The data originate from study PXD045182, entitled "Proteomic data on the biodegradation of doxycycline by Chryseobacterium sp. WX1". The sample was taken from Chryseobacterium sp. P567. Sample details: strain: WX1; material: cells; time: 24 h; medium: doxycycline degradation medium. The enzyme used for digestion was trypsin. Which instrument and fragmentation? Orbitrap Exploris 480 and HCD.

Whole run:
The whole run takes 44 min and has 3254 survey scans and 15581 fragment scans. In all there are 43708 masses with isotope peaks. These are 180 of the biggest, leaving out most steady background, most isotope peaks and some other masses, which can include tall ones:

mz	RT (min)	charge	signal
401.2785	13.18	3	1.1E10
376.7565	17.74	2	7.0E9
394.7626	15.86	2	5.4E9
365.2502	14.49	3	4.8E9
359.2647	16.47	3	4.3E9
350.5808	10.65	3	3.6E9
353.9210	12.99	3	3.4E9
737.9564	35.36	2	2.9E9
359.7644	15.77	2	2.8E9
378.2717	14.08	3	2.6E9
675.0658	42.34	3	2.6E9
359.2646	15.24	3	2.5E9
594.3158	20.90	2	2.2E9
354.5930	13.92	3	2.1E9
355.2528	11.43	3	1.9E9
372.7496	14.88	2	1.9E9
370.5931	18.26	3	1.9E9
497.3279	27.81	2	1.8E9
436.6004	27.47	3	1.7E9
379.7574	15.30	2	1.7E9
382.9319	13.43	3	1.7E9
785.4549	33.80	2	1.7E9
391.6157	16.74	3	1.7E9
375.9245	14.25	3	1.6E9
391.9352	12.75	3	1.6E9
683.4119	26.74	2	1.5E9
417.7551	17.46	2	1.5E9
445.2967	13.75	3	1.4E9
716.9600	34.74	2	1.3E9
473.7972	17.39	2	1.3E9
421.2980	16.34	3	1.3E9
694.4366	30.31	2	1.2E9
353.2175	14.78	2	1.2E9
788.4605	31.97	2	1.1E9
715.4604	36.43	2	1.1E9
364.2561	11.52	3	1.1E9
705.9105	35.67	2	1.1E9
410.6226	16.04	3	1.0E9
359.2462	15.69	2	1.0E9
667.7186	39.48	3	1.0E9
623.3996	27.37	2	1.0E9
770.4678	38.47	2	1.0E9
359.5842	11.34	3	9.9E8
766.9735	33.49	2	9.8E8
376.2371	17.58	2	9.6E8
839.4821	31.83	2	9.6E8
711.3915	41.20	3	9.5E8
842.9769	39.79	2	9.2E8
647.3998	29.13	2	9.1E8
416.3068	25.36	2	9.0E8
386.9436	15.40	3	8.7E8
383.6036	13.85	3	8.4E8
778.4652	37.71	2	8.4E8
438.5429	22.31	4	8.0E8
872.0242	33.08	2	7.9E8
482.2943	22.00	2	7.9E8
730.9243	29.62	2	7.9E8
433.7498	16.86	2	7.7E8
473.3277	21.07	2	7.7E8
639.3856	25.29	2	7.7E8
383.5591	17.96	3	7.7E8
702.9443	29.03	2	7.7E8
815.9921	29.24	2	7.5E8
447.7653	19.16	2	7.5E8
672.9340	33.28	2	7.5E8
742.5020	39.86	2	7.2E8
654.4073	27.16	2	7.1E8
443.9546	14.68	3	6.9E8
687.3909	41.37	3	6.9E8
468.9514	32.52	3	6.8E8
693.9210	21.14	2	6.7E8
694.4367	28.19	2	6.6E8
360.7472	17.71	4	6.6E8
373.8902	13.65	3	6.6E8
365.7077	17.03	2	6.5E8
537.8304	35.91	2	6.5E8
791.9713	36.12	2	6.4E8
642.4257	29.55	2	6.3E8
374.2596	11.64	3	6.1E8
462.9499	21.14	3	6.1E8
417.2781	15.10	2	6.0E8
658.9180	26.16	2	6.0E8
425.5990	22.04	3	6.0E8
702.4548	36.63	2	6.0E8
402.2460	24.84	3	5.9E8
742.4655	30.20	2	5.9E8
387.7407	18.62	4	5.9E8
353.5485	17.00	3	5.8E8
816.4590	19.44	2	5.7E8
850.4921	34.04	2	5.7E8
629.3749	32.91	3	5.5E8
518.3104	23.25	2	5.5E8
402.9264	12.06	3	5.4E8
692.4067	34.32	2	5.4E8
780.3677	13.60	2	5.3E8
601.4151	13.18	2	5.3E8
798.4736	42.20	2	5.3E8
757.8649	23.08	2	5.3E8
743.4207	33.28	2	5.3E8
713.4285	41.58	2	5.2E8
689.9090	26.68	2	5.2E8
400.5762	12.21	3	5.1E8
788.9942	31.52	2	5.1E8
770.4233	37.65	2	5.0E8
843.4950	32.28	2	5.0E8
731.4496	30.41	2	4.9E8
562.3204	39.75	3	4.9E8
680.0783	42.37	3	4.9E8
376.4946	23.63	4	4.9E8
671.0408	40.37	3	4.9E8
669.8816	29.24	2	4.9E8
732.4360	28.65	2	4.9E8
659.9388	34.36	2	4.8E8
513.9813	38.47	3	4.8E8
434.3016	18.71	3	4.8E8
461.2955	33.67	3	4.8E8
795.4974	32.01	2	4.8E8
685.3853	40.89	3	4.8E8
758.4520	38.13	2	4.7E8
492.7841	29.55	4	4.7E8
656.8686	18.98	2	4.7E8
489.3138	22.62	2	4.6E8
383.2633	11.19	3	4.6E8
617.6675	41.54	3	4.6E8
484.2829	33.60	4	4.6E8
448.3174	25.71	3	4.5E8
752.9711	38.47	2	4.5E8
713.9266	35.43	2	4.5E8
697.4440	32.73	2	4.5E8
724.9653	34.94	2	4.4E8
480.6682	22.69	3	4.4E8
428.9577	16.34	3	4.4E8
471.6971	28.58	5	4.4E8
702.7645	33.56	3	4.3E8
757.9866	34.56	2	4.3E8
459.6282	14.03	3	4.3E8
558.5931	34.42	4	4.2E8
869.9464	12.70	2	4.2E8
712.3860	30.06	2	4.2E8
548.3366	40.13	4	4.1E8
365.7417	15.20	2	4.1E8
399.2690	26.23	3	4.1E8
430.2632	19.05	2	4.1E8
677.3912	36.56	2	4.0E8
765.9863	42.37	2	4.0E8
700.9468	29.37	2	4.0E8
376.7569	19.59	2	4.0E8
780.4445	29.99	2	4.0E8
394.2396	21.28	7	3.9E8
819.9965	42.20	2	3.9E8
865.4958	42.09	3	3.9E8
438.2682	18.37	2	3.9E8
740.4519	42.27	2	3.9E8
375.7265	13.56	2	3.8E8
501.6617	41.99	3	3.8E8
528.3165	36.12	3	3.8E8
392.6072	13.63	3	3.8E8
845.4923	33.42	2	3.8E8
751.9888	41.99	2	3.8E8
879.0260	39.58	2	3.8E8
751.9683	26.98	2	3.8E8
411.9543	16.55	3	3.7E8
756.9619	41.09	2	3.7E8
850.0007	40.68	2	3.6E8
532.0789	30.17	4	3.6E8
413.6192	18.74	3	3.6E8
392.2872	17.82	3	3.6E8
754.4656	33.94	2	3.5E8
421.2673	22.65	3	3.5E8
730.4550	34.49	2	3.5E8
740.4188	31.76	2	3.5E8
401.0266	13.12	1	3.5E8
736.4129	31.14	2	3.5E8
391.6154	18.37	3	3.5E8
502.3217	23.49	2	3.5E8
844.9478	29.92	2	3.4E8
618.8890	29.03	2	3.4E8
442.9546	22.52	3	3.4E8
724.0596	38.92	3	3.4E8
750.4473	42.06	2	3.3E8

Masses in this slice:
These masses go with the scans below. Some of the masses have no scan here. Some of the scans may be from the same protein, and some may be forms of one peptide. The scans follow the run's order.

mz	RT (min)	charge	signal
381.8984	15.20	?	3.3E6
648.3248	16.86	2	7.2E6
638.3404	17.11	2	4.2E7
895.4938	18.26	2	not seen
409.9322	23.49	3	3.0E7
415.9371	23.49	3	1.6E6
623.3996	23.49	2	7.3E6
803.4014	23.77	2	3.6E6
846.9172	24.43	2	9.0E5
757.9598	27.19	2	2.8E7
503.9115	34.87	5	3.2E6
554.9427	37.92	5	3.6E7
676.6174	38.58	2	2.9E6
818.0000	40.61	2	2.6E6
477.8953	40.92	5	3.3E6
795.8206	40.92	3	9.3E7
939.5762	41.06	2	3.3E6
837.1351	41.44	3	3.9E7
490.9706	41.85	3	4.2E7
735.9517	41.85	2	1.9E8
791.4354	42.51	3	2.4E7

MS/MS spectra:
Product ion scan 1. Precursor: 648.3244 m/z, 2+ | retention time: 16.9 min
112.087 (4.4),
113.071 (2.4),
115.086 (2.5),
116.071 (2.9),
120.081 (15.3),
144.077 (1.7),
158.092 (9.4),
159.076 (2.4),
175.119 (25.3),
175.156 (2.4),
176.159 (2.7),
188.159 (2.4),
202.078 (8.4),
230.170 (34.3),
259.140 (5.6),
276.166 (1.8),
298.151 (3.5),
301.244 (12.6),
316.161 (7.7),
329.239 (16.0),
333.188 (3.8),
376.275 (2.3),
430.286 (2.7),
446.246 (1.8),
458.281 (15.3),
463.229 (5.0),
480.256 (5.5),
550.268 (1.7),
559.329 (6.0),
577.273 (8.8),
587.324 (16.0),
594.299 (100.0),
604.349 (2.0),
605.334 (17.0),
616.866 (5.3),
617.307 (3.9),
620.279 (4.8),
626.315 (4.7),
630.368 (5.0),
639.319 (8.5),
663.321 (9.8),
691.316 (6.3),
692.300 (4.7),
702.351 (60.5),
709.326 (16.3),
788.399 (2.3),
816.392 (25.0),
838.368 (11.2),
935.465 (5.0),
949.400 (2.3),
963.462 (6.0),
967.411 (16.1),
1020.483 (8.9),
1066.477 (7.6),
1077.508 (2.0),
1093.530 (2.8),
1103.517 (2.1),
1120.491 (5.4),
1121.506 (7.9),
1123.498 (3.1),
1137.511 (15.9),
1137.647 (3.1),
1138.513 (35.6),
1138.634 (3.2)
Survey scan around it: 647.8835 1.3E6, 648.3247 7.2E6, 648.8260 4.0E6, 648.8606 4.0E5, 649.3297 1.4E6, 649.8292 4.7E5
Labelled peaks:
imm R-NH3 112.087
imm F 120.081
y1-NH3 158.092
int. GT 159.076
y1 175.119
cleaved tag 230.170
y2-NH3 259.140
y2 276.166
a1 301.244
y3-NH3 316.161
b1 329.239
y3 333.188
a2 430.286
b2 458.281
y4-NH3 463.229
y4 480.256
a3 559.329
y5-NH3 577.273
b3 587.324
y5 594.299
precursor-H2O++ 639.319
y6-H2O 691.316
y6-NH3 692.300
b4 702.351
y6 709.326
a5 788.399
b5 816.392
y7 838.368
a6 935.465
y8-H2O 949.400
b6 963.462
y8 967.411
b7 1020.483
b8-H2O 1103.517
Rank 1: [+229.1629]-VEEN[+0.9840]NFGTR (prob. 0.99)

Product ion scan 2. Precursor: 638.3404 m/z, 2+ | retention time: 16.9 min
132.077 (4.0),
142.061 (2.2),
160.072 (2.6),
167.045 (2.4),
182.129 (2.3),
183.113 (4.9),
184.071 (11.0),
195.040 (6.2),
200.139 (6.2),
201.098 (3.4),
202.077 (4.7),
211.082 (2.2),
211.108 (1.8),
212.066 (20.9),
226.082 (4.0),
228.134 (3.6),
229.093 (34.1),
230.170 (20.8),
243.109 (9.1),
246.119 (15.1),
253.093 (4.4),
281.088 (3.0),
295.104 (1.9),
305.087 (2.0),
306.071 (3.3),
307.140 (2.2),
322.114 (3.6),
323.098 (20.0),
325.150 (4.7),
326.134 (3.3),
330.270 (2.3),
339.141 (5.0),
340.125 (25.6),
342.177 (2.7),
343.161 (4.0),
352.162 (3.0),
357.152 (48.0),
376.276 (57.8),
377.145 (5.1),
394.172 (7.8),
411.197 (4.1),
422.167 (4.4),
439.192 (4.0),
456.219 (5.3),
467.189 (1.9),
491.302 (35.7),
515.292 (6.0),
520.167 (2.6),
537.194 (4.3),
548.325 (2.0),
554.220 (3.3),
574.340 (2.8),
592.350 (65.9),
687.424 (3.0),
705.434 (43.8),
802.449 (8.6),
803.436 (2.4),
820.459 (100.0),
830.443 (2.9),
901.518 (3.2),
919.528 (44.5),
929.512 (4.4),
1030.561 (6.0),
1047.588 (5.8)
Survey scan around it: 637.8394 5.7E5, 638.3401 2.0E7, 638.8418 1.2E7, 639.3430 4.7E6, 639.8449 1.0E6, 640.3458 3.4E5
Labelled peaks:
int. QV-CO 200.139
a2 201.098
b2-H2O 211.082
b2-NH3 212.066
int. QV 228.134
b2 229.093
cleaved tag 230.170
int. NQ 243.109
b3-H2O 339.141
b3-NH3 340.125
int. NQV 342.177
int. QVD 343.161
b3 357.152
y1 376.276
b4-NH3 439.192
b4 456.219
y2 491.302
y7-H2O++ 515.292
b5-NH3 554.220
y3-H2O 574.340
y3 592.350
y4-H2O 687.424
y4 705.434
y5-H2O 802.449
y5-NH3 803.436
y5 820.459
y6-H2O 901.518
y6 919.528
y7-NH3 1030.561
y7 1047.588
Rank 1: NNQVDLTDK[+229.1629] (prob. 0.99)

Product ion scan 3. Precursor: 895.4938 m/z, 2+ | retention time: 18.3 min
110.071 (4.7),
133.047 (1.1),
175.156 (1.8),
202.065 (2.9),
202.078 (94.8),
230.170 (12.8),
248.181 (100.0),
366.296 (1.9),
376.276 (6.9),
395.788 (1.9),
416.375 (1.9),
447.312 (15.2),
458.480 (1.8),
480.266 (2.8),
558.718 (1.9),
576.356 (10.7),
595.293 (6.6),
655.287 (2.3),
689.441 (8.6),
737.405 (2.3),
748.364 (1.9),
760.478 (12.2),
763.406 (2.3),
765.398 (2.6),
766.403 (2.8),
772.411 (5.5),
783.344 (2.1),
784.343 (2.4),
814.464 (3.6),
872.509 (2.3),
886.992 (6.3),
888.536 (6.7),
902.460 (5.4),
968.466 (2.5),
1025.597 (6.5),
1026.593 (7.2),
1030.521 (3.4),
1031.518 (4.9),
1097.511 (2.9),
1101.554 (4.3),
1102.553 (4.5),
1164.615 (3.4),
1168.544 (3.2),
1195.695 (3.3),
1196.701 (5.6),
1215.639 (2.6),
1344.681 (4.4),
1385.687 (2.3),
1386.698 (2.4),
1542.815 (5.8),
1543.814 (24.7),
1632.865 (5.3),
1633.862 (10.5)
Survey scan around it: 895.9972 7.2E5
Labelled peaks:
imm H 110.071
cleaved tag 230.170
y1 376.276
y2 447.312
b2 480.266
y3 576.356
b3 595.293
y4 689.441
a5 737.405
y5 760.478
b5 765.398
precursor-NH3++ 886.992
y6 888.536
b6 902.460
y7 1025.597
y7 13C 1026.593
b7 1030.521
b8 1101.554
b8 13C 1102.553
y9 1195.695
Rank 1: [+229.1629]-YSDGLHQAIEAK[+229.1629] (prob. 0.99)

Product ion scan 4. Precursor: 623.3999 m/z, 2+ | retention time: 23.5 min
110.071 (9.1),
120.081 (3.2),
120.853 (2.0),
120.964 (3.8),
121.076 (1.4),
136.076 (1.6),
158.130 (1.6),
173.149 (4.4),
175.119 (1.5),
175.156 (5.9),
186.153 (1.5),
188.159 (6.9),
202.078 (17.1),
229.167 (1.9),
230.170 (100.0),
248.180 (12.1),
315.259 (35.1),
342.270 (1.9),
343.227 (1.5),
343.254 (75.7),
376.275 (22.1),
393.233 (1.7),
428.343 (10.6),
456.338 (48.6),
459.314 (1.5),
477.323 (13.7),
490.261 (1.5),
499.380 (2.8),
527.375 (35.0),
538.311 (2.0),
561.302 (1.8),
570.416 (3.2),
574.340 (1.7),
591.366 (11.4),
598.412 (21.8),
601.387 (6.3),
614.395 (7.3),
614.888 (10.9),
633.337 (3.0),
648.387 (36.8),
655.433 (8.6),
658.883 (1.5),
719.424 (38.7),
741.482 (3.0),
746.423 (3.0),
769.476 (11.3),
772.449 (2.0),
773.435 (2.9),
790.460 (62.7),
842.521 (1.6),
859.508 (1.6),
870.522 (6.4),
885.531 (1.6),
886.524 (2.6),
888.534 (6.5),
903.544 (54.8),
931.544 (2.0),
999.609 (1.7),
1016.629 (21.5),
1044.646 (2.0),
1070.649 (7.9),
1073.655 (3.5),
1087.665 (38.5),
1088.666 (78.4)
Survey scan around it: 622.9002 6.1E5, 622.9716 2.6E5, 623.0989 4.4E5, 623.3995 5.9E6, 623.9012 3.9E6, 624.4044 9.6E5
Labelled peaks:
cleaved tag 230.170
a1 315.259
b1 343.254
y1 376.275
a2 428.343
b2 456.338
y2-H2O 459.314
y2 477.323
a3 499.380
b3 527.375
a4 570.416
y3-NH3 574.340
y3 591.366
b4 598.412
precursor-H2O++ 614.395
precursor-NH3++ 614.888
y4 648.387
b5 655.433
y5 719.424
a6 741.482
b6 769.476
y6-H2O 772.449
y6-NH3 773.435
y6 790.460
b7 870.522
y7-H2O 885.531
y7-NH3 886.524
y7 903.544
Rank 1: [+229.1629]-LIAAGNTK[+229.1629] (prob. 0.99)

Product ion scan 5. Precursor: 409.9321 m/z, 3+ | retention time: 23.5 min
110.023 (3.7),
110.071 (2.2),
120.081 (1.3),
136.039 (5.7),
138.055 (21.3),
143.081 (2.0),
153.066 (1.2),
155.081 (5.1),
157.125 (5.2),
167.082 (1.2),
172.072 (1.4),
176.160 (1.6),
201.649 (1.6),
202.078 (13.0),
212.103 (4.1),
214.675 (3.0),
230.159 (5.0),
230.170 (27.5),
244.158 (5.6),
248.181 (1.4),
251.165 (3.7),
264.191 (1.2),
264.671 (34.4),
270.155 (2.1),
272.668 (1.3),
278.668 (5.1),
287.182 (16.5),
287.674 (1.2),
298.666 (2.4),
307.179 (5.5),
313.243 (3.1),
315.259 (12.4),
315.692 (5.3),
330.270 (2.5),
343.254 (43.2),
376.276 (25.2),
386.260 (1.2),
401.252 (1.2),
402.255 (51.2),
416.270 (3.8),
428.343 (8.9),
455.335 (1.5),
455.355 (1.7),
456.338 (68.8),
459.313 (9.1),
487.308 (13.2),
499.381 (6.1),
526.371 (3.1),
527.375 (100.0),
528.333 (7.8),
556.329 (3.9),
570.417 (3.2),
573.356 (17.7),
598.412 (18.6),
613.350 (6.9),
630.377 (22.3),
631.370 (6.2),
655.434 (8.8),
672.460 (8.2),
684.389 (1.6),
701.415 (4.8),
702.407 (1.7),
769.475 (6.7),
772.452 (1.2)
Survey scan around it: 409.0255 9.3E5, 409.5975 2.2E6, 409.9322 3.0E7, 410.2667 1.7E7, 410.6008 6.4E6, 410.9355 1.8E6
Against scan 4, the neutral mass is about 18.01 Da lighter. Shared peaks include that scan's b1, b2, b3, b4, b5, b6 and y1. Shifted by that mass: scan 4's y2 to 459.313, y3 to 573.356, y4 to 630.377, y5 to 701.415, y6 to 772.452.
Labelled peaks:
int. AA 143.081
int. GN 172.072
y2++ 230.159
cleaved tag 230.170
y3-NH3++ 278.668
y3++ 287.182
y4-NH3++ 307.179
a1 315.259
y4++ 315.692
b1 343.254
y1 376.276
a2 428.343
b2 456.338
y2 459.313
a3 499.381
b3 527.375
y3-NH3 556.329
a4 570.417
y3 573.356
b4 598.412
y4-NH3 613.350
y4 630.377
b5 655.434
y5-NH3 684.389
y5 701.415
b6 769.475
y6 772.452
Rank 1: [+229.1629]-LIAAGNT[-18.0106]K[+229.1629] (prob. 0.90)

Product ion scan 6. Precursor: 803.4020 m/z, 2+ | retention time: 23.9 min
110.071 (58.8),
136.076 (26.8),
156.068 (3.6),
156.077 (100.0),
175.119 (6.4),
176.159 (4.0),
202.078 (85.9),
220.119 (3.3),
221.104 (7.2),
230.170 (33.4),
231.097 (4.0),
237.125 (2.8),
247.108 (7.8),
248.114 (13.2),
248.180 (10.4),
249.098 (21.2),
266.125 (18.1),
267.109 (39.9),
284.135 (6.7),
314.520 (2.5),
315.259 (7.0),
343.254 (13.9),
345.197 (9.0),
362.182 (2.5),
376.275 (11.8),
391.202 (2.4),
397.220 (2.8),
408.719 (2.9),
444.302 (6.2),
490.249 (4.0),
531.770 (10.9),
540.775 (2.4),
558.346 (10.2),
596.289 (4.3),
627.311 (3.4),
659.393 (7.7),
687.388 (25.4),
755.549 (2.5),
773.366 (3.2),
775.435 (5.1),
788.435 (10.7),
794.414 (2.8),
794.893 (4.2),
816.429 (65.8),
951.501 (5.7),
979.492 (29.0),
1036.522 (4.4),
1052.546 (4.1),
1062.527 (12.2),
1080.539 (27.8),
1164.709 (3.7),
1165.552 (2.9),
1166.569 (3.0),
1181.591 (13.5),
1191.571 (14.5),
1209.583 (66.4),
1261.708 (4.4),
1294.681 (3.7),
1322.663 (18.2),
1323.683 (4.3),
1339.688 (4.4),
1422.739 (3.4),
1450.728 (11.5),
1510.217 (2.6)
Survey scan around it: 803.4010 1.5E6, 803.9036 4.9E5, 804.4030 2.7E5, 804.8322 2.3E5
Labelled peaks:
imm H 110.071
imm Y 136.076
y1 156.077
cleaved tag 230.170
int. TE 231.097
y2-H2O 266.125
y2-NH3 267.109
y2 284.135
a1 315.259
b1 343.254
y3 397.220
b2 444.302
b3 558.346
y5 627.311
a4 659.393
b4 687.388
a5 788.435
precursor-NH3++ 794.893
b5 816.429
a6 951.501
b6 979.492
a7 1052.546
b7-H2O 1062.527
b7 1080.539
a8 1181.591
b8-H2O 1191.571
b8 1209.583
b9 1322.663
a10 1422.739
b10 1450.728
Rank 1: [+229.1629]-LTNEEYTEIQH (prob. 0.99)

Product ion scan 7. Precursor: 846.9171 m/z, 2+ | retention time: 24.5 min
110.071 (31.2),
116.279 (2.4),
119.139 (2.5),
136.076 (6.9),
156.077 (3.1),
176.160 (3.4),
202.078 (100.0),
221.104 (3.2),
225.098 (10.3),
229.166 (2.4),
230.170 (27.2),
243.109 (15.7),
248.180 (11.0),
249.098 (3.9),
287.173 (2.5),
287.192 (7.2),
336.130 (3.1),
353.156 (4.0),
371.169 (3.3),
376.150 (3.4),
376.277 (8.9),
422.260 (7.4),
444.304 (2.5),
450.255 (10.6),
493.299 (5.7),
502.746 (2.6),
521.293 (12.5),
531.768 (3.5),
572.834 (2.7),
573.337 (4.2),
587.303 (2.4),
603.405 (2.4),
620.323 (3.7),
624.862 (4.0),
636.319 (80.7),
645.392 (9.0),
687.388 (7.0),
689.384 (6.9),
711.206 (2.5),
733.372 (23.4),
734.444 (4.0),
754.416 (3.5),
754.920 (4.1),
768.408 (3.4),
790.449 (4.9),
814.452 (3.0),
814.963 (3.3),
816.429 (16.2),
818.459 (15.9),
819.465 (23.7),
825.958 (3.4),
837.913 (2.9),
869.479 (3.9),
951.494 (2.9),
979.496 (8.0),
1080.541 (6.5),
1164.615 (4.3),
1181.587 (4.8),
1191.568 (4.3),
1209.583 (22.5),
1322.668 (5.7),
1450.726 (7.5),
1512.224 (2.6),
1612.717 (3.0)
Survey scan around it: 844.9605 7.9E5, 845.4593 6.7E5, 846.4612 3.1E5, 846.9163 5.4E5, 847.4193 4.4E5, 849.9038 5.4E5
Against scan 6, this peptide measures about 87.03 Da heavier. Shared peaks include scan 6's b2, b4, b5, b6, b7, b8, b9 and b10. Moved by the same mass: that scan's y1 to 243.109 (y2 here), y2 to 371.169 (y3 here).
Labelled peaks:
imm H 110.071
imm Y 136.076
y2-H2O 225.098
cleaved tag 230.170
y2 243.109
y3-H2O 353.156
y3 371.169
b2 444.304
b4 687.388
b5 816.429
precursor-H2O++ 837.913
a6 951.494
b6 979.496
b7 1080.541
a8 1181.587
b8-H2O 1191.568
b8 1209.583
b9 1322.668
b10 1450.726
Rank 1: [+229.1629]-LTNEEYTEIQHS (prob. 0.99)

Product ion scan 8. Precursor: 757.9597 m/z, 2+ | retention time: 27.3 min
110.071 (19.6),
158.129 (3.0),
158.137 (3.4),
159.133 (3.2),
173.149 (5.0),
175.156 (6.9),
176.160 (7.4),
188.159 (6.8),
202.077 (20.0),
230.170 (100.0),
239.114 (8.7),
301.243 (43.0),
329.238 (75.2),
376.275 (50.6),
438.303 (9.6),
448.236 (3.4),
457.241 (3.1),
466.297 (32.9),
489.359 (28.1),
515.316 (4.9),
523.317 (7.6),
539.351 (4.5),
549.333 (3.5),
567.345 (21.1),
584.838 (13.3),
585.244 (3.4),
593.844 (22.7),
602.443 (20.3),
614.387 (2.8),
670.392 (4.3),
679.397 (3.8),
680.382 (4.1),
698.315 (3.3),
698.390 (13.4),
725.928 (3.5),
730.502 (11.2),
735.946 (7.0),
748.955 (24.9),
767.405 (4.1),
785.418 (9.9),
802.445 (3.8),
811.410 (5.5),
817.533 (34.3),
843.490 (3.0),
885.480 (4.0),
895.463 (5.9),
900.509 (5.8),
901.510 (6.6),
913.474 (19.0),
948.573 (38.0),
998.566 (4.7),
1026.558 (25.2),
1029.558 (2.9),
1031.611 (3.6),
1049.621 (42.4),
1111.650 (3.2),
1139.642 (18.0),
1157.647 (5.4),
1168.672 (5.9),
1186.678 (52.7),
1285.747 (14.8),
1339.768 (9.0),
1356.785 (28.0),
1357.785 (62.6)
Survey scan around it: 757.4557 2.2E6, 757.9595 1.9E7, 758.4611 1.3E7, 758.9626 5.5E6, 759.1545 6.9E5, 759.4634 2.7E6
Labelled peaks:
imm H 110.071
cleaved tag 230.170
int. HT 239.114
a1 301.243
b1 329.238
y1 376.275
a2 438.303
b6-H2O++ 448.236
b6++ 457.241
b2 466.297
y2 489.359
a3 539.351
b3-H2O 549.333
b3 567.345
y8-H2O++ 584.838
y8++ 593.844
y3 602.443
a4 670.392
b4 698.390
y4 730.502
precursor-H2O++ 748.955
b5-H2O 767.405
b5 785.418
y5 817.533
a6 885.480
b6-H2O 895.463
b6 913.474
y6 948.573
a7 998.566
b7 1026.558
y7-H2O 1031.611
y7 1049.621
a8 1111.650
b8 1139.642
y8-H2O 1168.672
y8 1186.678
Rank 1: [+229.1629]-VHTMSQLLK[+229.1629] (prob. 0.99)

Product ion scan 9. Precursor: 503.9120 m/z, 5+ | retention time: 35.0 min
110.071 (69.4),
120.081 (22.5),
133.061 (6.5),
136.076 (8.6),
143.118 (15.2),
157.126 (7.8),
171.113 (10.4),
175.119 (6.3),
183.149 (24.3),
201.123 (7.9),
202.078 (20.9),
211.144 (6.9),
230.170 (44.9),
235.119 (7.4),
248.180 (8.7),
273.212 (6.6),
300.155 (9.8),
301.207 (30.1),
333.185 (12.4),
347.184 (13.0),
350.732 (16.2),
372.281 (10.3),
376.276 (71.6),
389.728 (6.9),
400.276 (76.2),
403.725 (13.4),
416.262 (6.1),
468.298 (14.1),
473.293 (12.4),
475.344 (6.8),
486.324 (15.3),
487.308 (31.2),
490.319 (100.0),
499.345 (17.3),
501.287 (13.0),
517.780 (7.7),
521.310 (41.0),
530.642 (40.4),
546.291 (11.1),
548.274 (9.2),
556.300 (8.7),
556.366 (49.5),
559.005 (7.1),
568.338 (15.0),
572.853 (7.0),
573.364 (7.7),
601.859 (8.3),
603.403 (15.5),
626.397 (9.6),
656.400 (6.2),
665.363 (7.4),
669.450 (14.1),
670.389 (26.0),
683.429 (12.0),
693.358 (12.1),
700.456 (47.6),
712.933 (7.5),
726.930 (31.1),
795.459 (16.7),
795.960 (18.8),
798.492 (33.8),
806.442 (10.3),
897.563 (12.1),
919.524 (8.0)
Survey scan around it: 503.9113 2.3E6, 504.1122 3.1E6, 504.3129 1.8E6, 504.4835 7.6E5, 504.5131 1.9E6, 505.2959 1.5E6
Labelled peaks:
imm H 110.071
int. GL-CO 143.118
int. GL 171.113
int. IP-CO 183.149
int. IP 211.144
cleaved tag 230.170
int. PH 235.119
a1 273.212
int. GLE 300.155
b1 301.207
y4++ 350.732
a2 372.281
y1 376.276
b2 400.276
y2-NH3 473.293
y2 490.319
b3 499.345
b13+++ 530.642
int. PHAHI 556.300
b4 556.366
b14+++ 568.338
b10++ 601.859
y3 603.403
b5 669.450
b11++ 670.389
y4-NH3 683.429
int. PHAHIH 693.358
y4 700.456
b12++ 726.930
b13++ 795.459
b13++ 13C 795.960
b6 798.492
b7 897.563
Rank 1: [+229.1629]-AVVGLEVPHAHIHLIPLNK[+229.1629] (prob. 0.99)

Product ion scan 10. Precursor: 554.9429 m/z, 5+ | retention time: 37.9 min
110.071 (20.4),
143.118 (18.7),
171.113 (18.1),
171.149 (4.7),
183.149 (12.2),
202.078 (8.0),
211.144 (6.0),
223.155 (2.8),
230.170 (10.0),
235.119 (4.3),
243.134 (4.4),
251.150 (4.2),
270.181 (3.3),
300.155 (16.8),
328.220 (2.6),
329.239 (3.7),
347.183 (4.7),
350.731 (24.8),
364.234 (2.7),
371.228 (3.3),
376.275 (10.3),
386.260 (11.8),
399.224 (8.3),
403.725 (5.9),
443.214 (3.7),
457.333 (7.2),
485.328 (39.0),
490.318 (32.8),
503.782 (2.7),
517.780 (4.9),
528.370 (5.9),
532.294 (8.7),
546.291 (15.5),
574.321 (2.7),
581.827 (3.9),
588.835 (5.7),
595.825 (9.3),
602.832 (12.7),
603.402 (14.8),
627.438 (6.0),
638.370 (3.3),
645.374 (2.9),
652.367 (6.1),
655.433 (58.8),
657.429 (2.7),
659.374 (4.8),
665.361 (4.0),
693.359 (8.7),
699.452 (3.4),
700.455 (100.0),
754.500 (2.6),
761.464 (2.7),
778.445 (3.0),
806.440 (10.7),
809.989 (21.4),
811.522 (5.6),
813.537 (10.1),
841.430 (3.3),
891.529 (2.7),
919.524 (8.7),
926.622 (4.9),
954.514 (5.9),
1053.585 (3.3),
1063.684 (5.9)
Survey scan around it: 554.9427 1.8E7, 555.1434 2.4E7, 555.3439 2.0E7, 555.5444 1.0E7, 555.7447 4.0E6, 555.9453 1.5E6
Relative to scan 9, the neutral mass is about 255.15 Da heavier. The peaks in common include that scan's y1, y2, y3, y4 and y4++. Shifted by that mass: that scan's b2 to 655.433 (b5 here), b3 to 754.500 (b6 here), b4 to 811.522 (b7 here).
Labelled peaks:
imm H 110.071
int. VA-CO 143.118
int. VA 171.113
int. IP-CO 183.149
int. IP 211.144
int. HI-CO 223.155
cleaved tag 230.170
int. PH 235.119
int. LE 243.134
int. HI 251.150
int. VAV 270.181
int. GLE 300.155
b1 329.239
y4++ 350.731
int. IHL 364.234
y1 376.275
b2 386.260
int. VGLE 399.224
int. PHAH 443.214
a3 457.333
b3 485.328
y2 490.318
y3 603.402
a5 627.438
b5 655.433
int. PHAHIH 693.359
y4 700.455
b6 754.500
y11++ 761.464
y12++ 809.989
b7 811.522
y5 813.537
y6 926.622
y7 1063.684
Rank 1: [+229.1629]-VGVAVVGLEVPHAHIHLIPLNK[+229.1629] (prob. 0.99)

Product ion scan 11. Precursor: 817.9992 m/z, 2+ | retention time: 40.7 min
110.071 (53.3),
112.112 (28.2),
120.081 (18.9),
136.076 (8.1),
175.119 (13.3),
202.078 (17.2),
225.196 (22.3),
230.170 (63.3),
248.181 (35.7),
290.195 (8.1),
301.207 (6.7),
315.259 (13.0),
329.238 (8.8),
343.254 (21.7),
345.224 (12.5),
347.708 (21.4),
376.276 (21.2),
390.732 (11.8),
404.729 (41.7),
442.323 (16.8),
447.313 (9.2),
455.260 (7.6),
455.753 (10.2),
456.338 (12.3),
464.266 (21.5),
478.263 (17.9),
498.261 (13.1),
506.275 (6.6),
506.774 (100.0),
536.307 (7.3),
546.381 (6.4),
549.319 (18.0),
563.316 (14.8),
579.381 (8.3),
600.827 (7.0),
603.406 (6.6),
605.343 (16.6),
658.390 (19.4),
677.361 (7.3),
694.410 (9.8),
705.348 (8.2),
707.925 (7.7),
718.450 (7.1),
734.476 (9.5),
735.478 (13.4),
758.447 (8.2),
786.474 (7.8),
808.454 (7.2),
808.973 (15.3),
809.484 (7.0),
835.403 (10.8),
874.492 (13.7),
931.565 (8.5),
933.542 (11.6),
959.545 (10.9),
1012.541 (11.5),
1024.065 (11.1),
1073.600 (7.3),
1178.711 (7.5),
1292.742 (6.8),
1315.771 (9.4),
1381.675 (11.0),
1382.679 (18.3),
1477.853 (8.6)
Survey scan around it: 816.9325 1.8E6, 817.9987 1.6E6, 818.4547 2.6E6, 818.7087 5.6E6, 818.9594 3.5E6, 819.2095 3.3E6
Labelled peaks:
imm F 120.081
cleaved tag 230.170
a1 315.259
b1 343.254
y1 376.276
y2 447.313
y3 546.381
b3 605.343
precursor-NH3++ 809.484
y10 1292.742
Rank 1: [+229.1629]-IFDVANSIVAK[+229.1629] (prob. 0.75)

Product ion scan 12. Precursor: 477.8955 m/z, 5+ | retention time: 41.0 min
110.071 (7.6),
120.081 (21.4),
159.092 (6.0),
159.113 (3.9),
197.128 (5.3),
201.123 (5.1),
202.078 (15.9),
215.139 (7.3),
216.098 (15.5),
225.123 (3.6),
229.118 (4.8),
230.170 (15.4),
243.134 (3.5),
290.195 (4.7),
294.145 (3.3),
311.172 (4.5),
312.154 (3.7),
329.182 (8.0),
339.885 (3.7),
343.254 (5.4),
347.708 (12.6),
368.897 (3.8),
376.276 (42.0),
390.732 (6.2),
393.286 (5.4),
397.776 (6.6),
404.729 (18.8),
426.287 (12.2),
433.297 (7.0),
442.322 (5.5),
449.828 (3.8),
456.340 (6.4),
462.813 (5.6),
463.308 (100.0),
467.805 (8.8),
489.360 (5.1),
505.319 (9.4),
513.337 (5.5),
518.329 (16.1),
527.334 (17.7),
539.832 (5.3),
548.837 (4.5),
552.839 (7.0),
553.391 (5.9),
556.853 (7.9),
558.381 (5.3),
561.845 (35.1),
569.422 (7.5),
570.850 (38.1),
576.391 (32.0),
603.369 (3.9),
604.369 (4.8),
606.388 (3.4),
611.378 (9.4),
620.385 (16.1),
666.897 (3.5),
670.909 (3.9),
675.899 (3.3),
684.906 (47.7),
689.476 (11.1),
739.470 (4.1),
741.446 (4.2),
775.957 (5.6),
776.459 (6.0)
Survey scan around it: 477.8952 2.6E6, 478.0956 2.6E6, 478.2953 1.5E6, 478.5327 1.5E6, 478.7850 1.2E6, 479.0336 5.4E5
Labelled peaks:
int. PV 197.128
int. IS 201.123
int. EI-CO 215.139
int. SQ 216.098
int. EI-H2O 225.123
int. VE 229.118
cleaved tag 230.170
int. EI 243.134
int. ISQ-H2O 311.172
int. ISQ 329.182
y1 376.276
b5++ 397.776
b6++ 426.287
y2 463.308
b7-H2O++ 467.805
b8-H2O++ 518.329
b8++ 527.334
y3-H2O 558.381
b9-H2O++ 561.845
b9++ 570.850
y3 576.391
b10-H2O++ 611.378
b10++ 620.385
y10++ 666.897
b11-H2O++ 675.899
b11++ 684.906
y4 689.476
b12++ 741.446
b13-H2O++ 775.957
b13-H2O++ 13C 776.459
Rank 1: [+229.1629]-RPVLVGTTSVEISQLLSK[+229.1629] (prob. 0.99)

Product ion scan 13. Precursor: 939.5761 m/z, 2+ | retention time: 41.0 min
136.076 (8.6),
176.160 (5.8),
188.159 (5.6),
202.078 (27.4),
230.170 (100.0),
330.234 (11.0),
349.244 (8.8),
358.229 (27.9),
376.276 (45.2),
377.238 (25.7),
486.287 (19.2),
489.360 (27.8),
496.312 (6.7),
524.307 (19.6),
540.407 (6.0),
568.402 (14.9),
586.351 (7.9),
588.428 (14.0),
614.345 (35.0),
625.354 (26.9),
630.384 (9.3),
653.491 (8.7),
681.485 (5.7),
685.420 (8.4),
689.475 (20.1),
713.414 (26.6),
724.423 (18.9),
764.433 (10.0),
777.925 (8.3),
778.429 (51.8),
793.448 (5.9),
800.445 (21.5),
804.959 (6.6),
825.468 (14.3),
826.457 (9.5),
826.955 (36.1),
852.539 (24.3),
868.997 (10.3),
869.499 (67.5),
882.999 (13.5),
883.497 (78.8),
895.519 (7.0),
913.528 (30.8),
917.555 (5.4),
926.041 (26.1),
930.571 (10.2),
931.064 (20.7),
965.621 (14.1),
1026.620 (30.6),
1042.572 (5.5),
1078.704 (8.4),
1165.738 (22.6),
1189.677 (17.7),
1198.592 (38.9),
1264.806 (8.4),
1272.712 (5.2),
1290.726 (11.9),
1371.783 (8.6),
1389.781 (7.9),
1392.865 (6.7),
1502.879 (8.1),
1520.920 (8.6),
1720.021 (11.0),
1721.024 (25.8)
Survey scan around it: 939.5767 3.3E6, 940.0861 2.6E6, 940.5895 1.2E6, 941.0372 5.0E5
Labelled peaks:
imm Y 136.076
cleaved tag 230.170
a1 330.234
b1 358.229
y1 376.276
b2 486.287
y2 489.360
a3 586.351
y3 588.428
b3 614.345
a4 685.420
y4 689.475
b4 713.414
b5 800.445
y5 852.539
b6-H2O 895.519
b6 913.528
precursor-H2O++ 930.571
precursor-NH3++ 931.064
y6 965.621
b7 1026.620
y7 1078.704
y8 1165.738
b8 1189.677
y9 1264.806
b9-H2O 1272.712
b9 1290.726
b10-H2O 1371.783
b10 1389.781
y10 1392.865
b11 1502.879
y11 1520.920
Rank 1: [+229.1629]-QQQVSLLYTVIK[+229.1629] (prob. 0.99)

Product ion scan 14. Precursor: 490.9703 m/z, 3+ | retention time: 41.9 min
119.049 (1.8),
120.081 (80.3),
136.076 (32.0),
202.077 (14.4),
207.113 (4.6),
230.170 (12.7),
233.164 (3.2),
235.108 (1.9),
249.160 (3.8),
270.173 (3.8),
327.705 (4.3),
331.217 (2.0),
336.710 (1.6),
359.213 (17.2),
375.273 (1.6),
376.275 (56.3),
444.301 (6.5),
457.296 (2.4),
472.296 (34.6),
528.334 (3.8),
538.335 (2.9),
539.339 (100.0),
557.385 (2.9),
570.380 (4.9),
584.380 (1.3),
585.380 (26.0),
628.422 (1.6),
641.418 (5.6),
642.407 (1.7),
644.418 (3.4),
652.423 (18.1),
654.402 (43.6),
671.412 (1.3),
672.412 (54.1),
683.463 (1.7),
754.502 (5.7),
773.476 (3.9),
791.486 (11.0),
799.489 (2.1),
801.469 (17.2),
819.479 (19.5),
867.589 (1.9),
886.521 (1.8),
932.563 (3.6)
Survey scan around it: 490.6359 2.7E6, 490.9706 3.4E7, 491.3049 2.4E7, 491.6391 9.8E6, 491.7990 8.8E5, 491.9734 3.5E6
Labelled peaks:
imm F 120.081
imm Y 136.076
int. SF-CO 207.113
cleaved tag 230.170
int. SF 235.108
y2++ 270.173
a1 331.217
b1 359.213
y1 376.275
a2 444.301
b2 472.296
y2 539.339
a3 557.385
b3 585.380
a4 644.418
y3 652.423
b4-H2O 654.402
b4 672.412
a5 791.486
y4 799.489
b5-H2O 801.469
b5 819.479
y5 886.521
b6 932.563
Rank 1: [+229.1629]-EIISFLYK[+229.1629] (prob. 0.99)

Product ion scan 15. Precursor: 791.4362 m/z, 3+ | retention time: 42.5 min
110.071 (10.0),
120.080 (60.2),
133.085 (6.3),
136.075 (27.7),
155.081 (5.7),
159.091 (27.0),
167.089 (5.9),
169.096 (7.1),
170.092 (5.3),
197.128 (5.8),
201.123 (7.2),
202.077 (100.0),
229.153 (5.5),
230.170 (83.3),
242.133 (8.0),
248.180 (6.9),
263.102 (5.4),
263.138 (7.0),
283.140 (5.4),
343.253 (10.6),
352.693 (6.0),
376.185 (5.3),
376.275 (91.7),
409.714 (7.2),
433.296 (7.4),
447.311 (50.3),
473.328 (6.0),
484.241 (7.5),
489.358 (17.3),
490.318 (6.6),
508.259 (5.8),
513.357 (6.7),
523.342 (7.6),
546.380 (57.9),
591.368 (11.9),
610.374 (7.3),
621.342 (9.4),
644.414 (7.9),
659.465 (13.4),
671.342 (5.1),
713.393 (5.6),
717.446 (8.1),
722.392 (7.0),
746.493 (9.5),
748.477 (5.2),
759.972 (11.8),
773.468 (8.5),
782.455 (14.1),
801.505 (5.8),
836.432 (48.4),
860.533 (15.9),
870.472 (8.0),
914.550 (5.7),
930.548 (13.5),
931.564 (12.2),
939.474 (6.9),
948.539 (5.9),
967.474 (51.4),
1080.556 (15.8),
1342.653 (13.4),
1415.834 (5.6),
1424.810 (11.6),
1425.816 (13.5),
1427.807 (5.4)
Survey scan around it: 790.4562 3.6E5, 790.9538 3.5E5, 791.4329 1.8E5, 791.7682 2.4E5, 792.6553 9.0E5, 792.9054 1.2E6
Labelled peaks:
imm F 120.080
imm Y 136.075
int. SI 201.123
cleaved tag 230.170
int. FD 263.102
int. IFD 376.185
y1 376.275
y2 447.311
b2 508.259
y3 546.380
b3 621.342
y4 659.465
b4 722.392
y5 746.493
b5 836.432
y6 860.533
y7-NH3 914.550
y7 931.564
a6 939.474
b6 967.474
b7 1080.556
b9 1342.653
Rank 1: [+229.1629]-YDITNMIFDVANSIVAK[+229.1629] (prob. 0.99)

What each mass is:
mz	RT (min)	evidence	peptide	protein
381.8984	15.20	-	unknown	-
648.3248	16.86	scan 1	[+229.1629]-VEEN[+0.9840]NFGTR	secA
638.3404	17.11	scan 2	NNQVDLTDK[+229.1629]	secA
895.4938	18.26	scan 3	[+229.1629]-YSDGLHQAIEAK[+229.1629]	secA
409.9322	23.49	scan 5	[+229.1629]-LIAAGNT[-18.0106]K[+229.1629]	secA
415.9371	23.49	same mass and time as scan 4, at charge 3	[+229.1629]-LIAAGNTK[+229.1629]	secA
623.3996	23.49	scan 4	[+229.1629]-LIAAGNTK[+229.1629]	secA
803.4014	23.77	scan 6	[+229.1629]-LTNEEYTEIQH	HIT family protein (A0A411DSL3)
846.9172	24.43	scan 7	[+229.1629]-LTNEEYTEIQHS	HIT family protein (A0A411DSL3)
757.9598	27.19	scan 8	[+229.1629]-VHTMSQLLK[+229.1629]	secA
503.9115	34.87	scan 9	[+229.1629]-AVVGLEVPHAHIHLIPLNK[+229.1629]	HIT family protein (A0A411DSL3)
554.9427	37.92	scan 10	[+229.1629]-VGVAVVGLEVPHAHIHLIPLNK[+229.1629]	HIT family protein (A0A411DSL3)
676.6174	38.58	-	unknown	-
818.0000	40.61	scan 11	[+229.1629]-IFDVANSIVAK[+229.1629] (uncertain)	secA, if the peptide is right
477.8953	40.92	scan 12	[+229.1629]-RPVLVGTTSVEISQLLSK[+229.1629]	secA
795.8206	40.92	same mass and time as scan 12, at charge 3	[+229.1629]-RPVLVGTTSVEISQLLSK[+229.1629]	secA
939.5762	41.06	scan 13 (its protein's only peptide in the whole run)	[+229.1629]-QQQVSLLYTVIK[+229.1629]	Sigma-70 family RNA polymerase sigma factor (A0A411DJT1) (rests on one peptide)
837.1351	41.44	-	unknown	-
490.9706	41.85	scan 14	[+229.1629]-EIISFLYK[+229.1629]	secA
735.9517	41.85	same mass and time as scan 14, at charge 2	[+229.1629]-EIISFLYK[+229.1629]	secA
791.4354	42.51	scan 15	[+229.1629]-YDITNMIFDVANSIVAK[+229.1629]	secA

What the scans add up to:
- Scans 1, 2, 3, 4, 5, 8, 12, 14 and 15: 8 peptides of Protein translocase subunit SecA (secA, A0A411DSH7, Chryseobacterium indologenes). These scans cover residues 357-364, 426-434, 489-497, 531-542, 632-649, 787-795, 827-843 and 1012-1019 of its 1024 residues. Scan 11 may belong here too.
- Scans 6, 7, 9 and 10: 4 peptides of HIT family protein (EU348_20200, A0A411DSL3, Chryseobacterium indologenes). These scans cover residues 80-101 and 114-125 of its 129 residues.